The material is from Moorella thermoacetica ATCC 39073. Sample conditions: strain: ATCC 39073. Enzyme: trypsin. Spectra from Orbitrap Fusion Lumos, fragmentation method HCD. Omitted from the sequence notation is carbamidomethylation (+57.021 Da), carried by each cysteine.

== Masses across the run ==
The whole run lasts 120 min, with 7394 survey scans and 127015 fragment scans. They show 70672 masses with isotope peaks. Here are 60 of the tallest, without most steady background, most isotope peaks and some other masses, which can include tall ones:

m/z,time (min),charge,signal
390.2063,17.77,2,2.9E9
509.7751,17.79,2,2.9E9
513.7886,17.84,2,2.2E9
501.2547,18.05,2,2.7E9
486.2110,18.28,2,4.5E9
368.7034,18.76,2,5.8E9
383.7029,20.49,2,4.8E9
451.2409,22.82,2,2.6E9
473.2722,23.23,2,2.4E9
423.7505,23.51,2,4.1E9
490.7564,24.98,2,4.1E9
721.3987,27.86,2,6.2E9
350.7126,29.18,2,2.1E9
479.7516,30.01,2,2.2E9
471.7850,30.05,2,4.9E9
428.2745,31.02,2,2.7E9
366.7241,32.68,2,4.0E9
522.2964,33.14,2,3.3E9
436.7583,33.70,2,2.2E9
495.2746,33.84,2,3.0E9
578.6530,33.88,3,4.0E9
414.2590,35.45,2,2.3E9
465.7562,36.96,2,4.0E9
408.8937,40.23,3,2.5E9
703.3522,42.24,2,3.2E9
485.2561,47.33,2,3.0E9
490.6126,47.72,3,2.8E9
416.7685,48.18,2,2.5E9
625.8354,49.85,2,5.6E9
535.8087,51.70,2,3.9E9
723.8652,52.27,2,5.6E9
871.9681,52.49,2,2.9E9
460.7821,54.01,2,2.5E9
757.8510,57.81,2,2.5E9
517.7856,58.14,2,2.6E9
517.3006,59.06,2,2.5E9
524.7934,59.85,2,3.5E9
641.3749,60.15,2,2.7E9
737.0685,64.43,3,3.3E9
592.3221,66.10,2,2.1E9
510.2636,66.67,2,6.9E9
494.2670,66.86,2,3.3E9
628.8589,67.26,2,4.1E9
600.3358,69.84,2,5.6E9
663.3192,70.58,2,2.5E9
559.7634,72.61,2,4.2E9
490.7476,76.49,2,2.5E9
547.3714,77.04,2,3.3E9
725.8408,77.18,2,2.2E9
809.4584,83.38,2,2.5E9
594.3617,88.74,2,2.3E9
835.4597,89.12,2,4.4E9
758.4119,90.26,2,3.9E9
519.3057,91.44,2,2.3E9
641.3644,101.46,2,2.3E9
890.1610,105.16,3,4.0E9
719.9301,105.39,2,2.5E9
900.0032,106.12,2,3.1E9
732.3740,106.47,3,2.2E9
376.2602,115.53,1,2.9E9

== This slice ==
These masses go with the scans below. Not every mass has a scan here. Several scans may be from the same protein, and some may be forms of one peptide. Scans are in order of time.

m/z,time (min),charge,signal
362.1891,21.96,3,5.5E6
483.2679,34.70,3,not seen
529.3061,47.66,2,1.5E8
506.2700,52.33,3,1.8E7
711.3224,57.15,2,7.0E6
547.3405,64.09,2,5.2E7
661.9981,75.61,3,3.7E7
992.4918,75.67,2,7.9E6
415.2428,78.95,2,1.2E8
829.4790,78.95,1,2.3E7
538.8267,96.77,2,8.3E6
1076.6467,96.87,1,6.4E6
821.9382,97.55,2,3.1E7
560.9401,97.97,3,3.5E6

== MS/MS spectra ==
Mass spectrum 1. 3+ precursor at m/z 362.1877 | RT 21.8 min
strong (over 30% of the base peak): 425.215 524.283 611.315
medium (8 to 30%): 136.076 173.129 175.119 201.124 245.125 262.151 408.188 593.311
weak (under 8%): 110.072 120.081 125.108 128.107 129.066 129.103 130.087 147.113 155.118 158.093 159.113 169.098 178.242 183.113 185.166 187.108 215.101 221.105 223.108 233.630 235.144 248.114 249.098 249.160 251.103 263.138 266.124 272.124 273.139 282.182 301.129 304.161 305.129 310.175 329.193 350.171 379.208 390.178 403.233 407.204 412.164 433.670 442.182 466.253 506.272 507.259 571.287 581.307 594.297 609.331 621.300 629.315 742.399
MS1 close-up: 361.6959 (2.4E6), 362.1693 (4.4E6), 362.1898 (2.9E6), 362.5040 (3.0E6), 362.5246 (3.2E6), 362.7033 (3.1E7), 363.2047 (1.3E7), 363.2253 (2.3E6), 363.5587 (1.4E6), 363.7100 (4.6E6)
Fragment ions: [(110.072, "imm H"), (129.066, "b2+"), (136.076, "imm Y"), (158.093, "y1-NH3+"), (175.119, "y1+"), (233.630, "y4++"), (329.193, "y3+"), (466.253, "y4+"), (507.259, "y9++"), (629.315, "y5+"), (742.399, "y6+")]
Potential peptides:
  AGDVLYHGPR (confidence 95%)

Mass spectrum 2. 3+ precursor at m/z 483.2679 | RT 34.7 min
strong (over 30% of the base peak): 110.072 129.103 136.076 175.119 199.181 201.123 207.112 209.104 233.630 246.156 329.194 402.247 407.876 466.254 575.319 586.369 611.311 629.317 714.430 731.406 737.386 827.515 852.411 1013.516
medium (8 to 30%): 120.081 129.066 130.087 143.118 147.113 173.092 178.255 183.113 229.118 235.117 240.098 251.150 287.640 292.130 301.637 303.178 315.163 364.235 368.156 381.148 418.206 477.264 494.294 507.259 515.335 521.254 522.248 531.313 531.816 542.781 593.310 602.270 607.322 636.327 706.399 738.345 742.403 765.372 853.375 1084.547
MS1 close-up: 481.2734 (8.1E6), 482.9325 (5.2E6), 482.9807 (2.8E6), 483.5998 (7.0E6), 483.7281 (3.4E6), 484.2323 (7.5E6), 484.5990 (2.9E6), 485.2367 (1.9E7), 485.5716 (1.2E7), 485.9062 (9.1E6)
Against scan 1, the neutral mass is about 363.24 Da heavier. Recurring here: that scan's y1+, y3+, y4+, y4++, y5+, y6+ and y9++.
Fragment ions: [(110.072, "imm H"), (136.076, "imm Y"), (175.119, "y1+"), (199.181, "a2+"), (233.630, "y4++"), (315.163, "y5++"), (329.194, "y3+"), (364.235, "b3+"), (407.876, "y11+++"), (466.254, "y4+"), (477.264, "p-H2O+++"), (507.259, "y9++"), (542.781, "y10++"), (607.322, "b6+"), (611.311, "y11++"), (629.317, "y5+"), (742.403, "y6+"), (1013.516, "y9+"), (1084.547, "y10+")]
Potential peptides:
  IIHAGDVLYHGPR (confidence 99%)

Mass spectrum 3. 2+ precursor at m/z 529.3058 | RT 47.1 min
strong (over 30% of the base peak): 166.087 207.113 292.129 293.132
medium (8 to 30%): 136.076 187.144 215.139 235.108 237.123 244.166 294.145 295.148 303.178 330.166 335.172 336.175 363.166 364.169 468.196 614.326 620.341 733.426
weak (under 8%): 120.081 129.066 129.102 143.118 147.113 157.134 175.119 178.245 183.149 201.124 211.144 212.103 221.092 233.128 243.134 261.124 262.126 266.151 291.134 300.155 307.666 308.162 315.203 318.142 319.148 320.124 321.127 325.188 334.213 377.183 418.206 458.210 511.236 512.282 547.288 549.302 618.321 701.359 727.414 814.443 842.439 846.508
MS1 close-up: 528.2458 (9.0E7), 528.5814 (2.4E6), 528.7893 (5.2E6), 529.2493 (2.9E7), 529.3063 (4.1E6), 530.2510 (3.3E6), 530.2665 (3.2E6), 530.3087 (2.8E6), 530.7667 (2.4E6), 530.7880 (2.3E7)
Fragment ions: [(129.102, "y1-H2O+"), (136.076, "imm Y"), (147.113, "y1+"), (212.103, "b2+"), (244.166, "y2+"), (308.162, "b3-NH3+"), (315.203, "y3+"), (325.188, "b3+"), (549.302, "y5+"), (620.341, "y6+"), (733.426, "y7+"), (814.443, "b8+"), (846.508, "y8+")]
Potential peptides:
  NPIIAAYAPK (confidence 90%)
Apparently also in the isolation window: TLDLPVDQR [z=2] - y1+ 175.119, b2+ 215.139, y2+ 303.178, b3+ 330.166, y3+ 418.206, y5+ 614.326, y6+ 727.414, y7+ 842.439

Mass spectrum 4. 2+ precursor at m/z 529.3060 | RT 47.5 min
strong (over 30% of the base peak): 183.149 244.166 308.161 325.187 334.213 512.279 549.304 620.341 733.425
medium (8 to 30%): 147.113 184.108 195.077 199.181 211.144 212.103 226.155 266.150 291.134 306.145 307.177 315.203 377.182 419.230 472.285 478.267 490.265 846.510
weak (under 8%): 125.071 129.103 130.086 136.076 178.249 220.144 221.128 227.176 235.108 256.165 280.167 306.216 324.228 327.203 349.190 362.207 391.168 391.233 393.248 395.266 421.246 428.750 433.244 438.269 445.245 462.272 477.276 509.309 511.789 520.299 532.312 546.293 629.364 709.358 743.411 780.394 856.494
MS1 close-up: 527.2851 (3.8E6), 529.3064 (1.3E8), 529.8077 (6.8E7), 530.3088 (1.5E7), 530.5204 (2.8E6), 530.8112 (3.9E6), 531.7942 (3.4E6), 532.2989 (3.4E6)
Same precursor as scan 3 and at about the same time. Shared peaks include that scan's b3+, y1+, y2+, y3+, y5+, y6+, y7+ and y8+.
Fragment ions: [(129.103, "y1-H2O+"), (130.086, "y1-NH3+"), (136.076, "imm Y"), (147.113, "y1+"), (183.149, "internal PI-CO"), (184.108, "a2+"), (195.077, "b2-NH3+"), (199.181, "internal II-CO"), (211.144, "internal PI"), (212.103, "b2+"), (226.155, "y2-H2O+"), (227.176, "internal II"), (235.108, "internal AY"), (244.166, "y2+"), (256.165, "internal IAA"), (306.145, "internal AAY"), (307.177, "b3-H2O+"), (308.161, "b3-NH3+"), (315.203, "y3+"), (324.228, "internal PII"), (325.187, "b3+"), (377.182, "internal AAYA"), (395.266, "internal PIIA"), (419.230, "internal IAAY"), (421.246, "b4-NH3+"), (438.269, "b4+"), (472.285, "y9++"), (478.267, "y4+"), (509.309, "b5+"), (520.299, "p-H2O++"), (549.304, "y5+"), (620.341, "y6+"), (629.364, "internal PIIAAY"), (733.425, "y7+"), (743.411, "b7+"), (846.510, "y8+")]
Potential peptides:
  NPIIAAYAPK (confidence 99%)

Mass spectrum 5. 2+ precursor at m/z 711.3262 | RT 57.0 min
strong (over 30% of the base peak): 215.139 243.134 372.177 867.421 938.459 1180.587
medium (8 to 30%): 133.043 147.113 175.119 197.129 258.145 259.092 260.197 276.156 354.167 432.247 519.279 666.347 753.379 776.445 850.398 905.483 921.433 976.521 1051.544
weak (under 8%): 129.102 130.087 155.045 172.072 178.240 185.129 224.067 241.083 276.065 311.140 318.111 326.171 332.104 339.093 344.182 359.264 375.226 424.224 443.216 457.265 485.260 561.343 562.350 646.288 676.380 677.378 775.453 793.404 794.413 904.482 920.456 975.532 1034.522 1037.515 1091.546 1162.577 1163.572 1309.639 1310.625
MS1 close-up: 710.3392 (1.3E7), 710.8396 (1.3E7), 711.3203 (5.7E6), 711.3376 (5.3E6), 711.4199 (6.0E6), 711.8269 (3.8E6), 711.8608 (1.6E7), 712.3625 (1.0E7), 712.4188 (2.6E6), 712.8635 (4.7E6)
Fragment ions: [(129.102, "y1-H2O+"), (130.087, "y1-NH3+"), (133.043, "imm C(cam)"), (147.113, "y1+"), (155.045, "b2-NH3+"), (172.072, "b2+"), (260.197, "y2+"), (332.104, "b3+"), (359.264, "y3+"), (561.343, "y5+"), (676.380, "y6+"), (904.482, "y8+"), (975.532, "y9+")]
Potential peptides:
  GNCDAEVDAMVLK (confidence 90%)
Apparently also in the isolation window: LEEIANSFSGVEK [z=2] - b2+ 243.134, y2+ 276.156, b3+ 372.177, y3+ 375.226, y4+ 432.247, b4+ 485.260, y5+ 519.279, y6+ 666.347, y7+ 753.379, y8+ 867.421, y9+ 938.459, y10+ 1051.544, y11+ 1180.587, y12+ 1309.639

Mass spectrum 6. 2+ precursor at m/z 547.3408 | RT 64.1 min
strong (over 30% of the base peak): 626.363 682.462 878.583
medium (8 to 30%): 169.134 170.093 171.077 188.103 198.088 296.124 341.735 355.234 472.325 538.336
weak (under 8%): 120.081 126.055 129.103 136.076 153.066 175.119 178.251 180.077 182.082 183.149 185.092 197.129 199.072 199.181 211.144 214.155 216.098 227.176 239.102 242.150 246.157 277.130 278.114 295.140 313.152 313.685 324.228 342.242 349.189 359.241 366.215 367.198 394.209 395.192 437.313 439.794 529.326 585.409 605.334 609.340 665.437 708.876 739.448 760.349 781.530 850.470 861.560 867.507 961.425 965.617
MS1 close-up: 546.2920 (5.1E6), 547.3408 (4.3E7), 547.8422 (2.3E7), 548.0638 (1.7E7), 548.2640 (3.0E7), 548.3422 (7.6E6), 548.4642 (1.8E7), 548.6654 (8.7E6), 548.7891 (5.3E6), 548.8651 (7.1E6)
Fragment ions: [(169.134, "internal PV-CO"), (175.119, "y1+"), (183.149, "internal PL-CO"), (185.092, "internal SP"), (188.103, "a2+"), (197.129, "internal PV"), (198.088, "b2-H2O+"), (199.072, "b2-NH3+"), (199.181, "internal LL-CO"), (211.144, "internal PL"), (216.098, "b2+"), (227.176, "internal LL"), (246.157, "y2+"), (295.140, "b3-H2O+"), (296.124, "b3-NH3+"), (313.152, "b3+"), (324.228, "internal PLL"), (341.735, "y6++"), (359.241, "y3+"), (394.209, "b4-H2O+"), (395.192, "b4-NH3+"), (437.313, "internal PLLI"), (439.794, "y8++"), (472.325, "y4+"), (538.336, "p-H2O++"), (585.409, "y5+"), (605.334, "b6-NH3+"), (665.437, "y6-NH3+"), (682.462, "y6+"), (781.530, "y7+"), (861.560, "y8-NH3+"), (878.583, "y8+"), (965.617, "y9+")]
Potential peptides:
  QSPVPLLIAR (confidence 99%)

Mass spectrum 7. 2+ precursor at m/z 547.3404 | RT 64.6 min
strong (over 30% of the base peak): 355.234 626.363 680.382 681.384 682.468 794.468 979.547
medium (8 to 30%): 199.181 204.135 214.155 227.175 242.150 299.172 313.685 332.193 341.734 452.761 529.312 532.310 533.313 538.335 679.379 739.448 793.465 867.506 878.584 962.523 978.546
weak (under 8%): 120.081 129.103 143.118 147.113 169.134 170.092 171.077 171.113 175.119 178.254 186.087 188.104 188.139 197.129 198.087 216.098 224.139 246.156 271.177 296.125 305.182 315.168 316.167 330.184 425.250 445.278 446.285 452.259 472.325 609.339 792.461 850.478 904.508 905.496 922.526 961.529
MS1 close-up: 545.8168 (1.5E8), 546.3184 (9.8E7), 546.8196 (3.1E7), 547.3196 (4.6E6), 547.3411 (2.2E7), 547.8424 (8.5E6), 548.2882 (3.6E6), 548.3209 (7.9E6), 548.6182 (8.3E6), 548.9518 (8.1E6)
Fragment ions: [(175.119, "y1+"), (199.181, "a2+"), (227.175, "b2+"), (313.685, "y6++"), (355.234, "b3+"), (425.250, "y8-H2O++"), (529.312, "y5+"), (538.335, "p-H2O++"), (609.339, "y6-NH3+"), (626.363, "y6+"), (739.448, "y7+"), (850.478, "y8-NH3+"), (867.506, "y8+")]
Potential peptides:
  ILQLPPSLGR (confidence 85%)
Apparently also in the isolation window: IGQLFSLQGK [z=2] - y1+ 147.113, b2+ 171.113, y2+ 204.135, b3+ 299.172, y3+ 332.193, y4+ 445.278, y5+ 532.310, y6+ 679.379, y7+ 792.461

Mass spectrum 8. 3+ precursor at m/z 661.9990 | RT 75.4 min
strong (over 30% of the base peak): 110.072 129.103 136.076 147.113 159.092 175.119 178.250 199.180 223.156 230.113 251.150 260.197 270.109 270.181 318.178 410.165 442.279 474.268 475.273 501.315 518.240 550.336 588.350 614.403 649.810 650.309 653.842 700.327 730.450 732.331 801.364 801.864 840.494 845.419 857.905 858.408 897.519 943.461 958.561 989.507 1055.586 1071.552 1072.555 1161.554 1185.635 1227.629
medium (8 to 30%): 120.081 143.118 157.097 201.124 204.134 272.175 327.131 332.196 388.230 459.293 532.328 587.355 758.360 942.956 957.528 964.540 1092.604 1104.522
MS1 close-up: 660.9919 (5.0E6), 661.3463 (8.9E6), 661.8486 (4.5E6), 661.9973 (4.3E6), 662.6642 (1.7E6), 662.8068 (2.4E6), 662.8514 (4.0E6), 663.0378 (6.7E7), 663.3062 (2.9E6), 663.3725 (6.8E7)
Fragment ions: [(110.072, "imm H"), (129.103, "a2+"), (147.113, "y1+"), (157.097, "b2+"), (159.092, "imm W"), (260.197, "y2+"), (270.181, "b3+"), (459.293, "y4+"), (649.810, "y12++"), (650.309, "y12++ isotope"), (700.327, "y13++"), (801.364, "y15++"), (801.864, "y15++ isotope"), (857.905, "y16++"), (858.408, "y16++ isotope"), (942.956, "y18++"), (989.507, "y9+"), (1104.522, "y10+"), (1161.554, "y11+")]
Potential peptides:
  VGIISDTHGDGSAWEQALK (confidence 99%)

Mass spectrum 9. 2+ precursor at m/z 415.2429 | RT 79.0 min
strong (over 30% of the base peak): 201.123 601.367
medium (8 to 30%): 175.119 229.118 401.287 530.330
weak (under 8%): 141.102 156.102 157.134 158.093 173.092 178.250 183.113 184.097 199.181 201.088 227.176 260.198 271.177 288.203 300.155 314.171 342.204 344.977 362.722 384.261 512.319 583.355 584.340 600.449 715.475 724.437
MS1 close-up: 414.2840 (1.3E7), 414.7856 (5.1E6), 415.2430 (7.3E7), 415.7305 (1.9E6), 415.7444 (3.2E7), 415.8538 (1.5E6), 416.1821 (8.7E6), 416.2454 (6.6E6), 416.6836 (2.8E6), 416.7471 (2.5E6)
Fragment ions: [(158.093, "y1-NH3+"), (173.092, "internal AE-CO"), (175.119, "y1+"), (199.181, "internal LL-CO"), (201.088, "internal AE"), (201.123, "a2+"), (227.176, "internal LL"), (229.118, "b2+"), (271.177, "y2-NH3+"), (288.203, "y2+"), (300.155, "b3+"), (314.171, "internal LAE"), (384.261, "y3-NH3+"), (401.287, "y3+"), (512.319, "y4-H2O+"), (530.330, "y4+"), (583.355, "y5-H2O+"), (584.340, "y5-NH3+"), (601.367, "y5+")]
Potential peptides:
  DLAELLR (confidence 99%)

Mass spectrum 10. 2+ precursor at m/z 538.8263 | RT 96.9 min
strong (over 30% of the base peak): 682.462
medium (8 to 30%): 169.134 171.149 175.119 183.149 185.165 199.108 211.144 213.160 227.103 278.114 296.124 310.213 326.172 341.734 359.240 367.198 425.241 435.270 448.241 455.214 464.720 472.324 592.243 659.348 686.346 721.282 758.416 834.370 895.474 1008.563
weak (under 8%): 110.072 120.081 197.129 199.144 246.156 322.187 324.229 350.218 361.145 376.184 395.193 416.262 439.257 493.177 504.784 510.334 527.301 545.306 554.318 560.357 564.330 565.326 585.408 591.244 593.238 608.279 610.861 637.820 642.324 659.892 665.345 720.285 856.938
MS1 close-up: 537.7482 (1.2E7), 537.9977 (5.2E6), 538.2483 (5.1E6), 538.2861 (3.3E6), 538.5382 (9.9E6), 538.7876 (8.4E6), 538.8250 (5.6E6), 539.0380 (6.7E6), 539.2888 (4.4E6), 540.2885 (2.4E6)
Relative to scan 6, this peptide measures about 17.03 Da lighter. Shared peaks include scan 6's y1+, y2+, y3+, y4+, y5+, y6+ and y6++. Moved by the same mass: that scan's b3+ to 296.124.
Fragment ions: [(175.119, "y1+"), (246.156, "y2+"), (278.114, "b3-H2O+"), (296.124, "b3+"), (310.213, "internal VPL"), (324.229, "internal PLL"), (341.734, "y6++"), (359.240, "y3+"), (367.198, "a4+"), (395.193, "b4+"), (472.324, "y4+"), (585.408, "y5+"), (682.462, "y6+")]
Potential peptides:
  [Gln->pyro-Glu]-QSPVPLLIAR (confidence 99%)

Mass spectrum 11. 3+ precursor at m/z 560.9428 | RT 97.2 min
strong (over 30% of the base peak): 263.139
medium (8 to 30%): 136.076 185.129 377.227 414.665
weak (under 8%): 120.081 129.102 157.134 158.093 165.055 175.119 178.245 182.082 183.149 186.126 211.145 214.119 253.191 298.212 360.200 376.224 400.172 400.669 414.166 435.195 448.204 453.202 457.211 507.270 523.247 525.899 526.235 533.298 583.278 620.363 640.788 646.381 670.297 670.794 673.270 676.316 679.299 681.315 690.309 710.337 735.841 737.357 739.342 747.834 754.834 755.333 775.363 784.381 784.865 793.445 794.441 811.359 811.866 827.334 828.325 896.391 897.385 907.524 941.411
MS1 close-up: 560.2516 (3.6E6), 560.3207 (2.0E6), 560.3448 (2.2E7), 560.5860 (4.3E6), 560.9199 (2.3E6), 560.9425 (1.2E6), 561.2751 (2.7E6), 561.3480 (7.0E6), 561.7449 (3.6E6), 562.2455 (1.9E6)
Fragment ions: [(120.081, "imm F"), (158.093, "y1-NH3+"), (175.119, "y1+"), (183.149, "a2+"), (211.145, "b2+"), (453.202, "y11+++"), (523.247, "y13+++"), (670.297, "y11-H2O++"), (670.794, "y11-H2O++ isotope"), (679.299, "y11++"), (735.841, "y12++"), (775.363, "y13-H2O++")]
Potential peptides:
  LPLPEQVVFQMGER with a calcium ion in place of two protons (+37.947 Da); the site is not settled (confidence 30%)

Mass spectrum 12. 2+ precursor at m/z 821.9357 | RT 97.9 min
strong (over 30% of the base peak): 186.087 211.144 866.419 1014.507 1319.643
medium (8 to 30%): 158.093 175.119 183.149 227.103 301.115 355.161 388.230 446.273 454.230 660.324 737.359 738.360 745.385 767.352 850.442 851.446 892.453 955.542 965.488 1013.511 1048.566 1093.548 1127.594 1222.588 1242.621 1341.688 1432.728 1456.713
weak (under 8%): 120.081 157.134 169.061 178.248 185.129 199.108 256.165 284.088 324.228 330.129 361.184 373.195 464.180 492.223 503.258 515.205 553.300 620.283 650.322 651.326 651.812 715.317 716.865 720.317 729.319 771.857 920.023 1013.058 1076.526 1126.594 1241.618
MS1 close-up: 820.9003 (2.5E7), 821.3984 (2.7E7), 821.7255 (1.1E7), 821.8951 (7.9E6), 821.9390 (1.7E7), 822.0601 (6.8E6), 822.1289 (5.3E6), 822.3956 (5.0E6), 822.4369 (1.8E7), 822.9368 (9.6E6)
Fragment ions: [(120.081, "imm F"), (158.093, "y1-NH3+"), (175.119, "y1+"), (183.149, "a2+"), (199.108, "internal PE-CO"), (211.144, "b2+"), (227.103, "internal PE"), (324.228, "b3+"), (355.161, "internal PEQ"), (361.184, "y3+"), (454.230, "internal PEQV"), (492.223, "y4+"), (553.300, "internal PEQVV"), (620.283, "y5+"), (651.326, "y11-H2O++"), (651.812, "y11-NH3++"), (660.324, "y11++"), (716.865, "y12++"), (767.352, "y6+"), (866.419, "y7+"), (965.488, "y8+"), (1076.526, "y9-NH3+"), (1093.548, "y9+"), (1222.588, "y10+"), (1319.643, "y11+"), (1432.728, "y12+")]
Potential peptides:
  LPLPEQVVFQMGER (confidence 99%)
Apparently also in the isolation window: NADVDLYISFDNVR [z=2] - b2+ 186.087, b3+ 301.115, y3+ 388.230, y4+ 503.258, y5+ 650.322, y6+ 737.359, y7+ 850.442, y8+ 1013.511, y9+ 1126.594, y10+ 1241.618

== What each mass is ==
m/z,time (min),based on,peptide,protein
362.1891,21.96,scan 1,AGDVLYHGPR,Phosphoesterase (Q2RK03)
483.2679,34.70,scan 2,IIHAGDVLYHGPR,Phosphoesterase (Q2RK03)
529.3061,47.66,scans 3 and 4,NPIIAAYAPK,Phosphoesterase (Q2RK03)
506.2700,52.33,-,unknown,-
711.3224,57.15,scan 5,GNCDAEVDAMVLK,Phosphoesterase (Q2RK03)
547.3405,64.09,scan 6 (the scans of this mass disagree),QSPVPLLIAR,Phosphoesterase (Q2RK03)
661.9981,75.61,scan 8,VGIISDTHGDGSAWEQALK,Phosphoesterase (Q2RK03)
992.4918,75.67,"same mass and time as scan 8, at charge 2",VGIISDTHGDGSAWEQALK,Phosphoesterase (Q2RK03)
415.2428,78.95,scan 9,DLAELLR,Phosphoesterase (Q2RK03)
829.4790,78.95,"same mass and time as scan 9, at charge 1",DLAELLR,Phosphoesterase (Q2RK03)
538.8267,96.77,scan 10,[Gln->pyro-Glu]-QSPVPLLIAR,Phosphoesterase (Q2RK03)
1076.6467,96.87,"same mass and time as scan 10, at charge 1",[Gln->pyro-Glu]-QSPVPLLIAR,Phosphoesterase (Q2RK03)
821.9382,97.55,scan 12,LPLPEQVVFQMGER,Phosphoesterase (Q2RK03)
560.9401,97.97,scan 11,"LPLPEQVVFQMGER, carrying a calcium ion in place of two protons (+37.947 Da) at an undetermined site (only a guess)","Phosphoesterase (Q2RK03), if the peptide is right"

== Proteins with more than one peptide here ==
- Scans 1, 2, 3, 4, 5, 6, 8, 9, 10 and 12: 8 peptides of Phosphoesterase (Moth_0919, Q2RK03). These scans cover residues 3-21 and 30-96 of its 188 residues. Scan 11 may belong here too.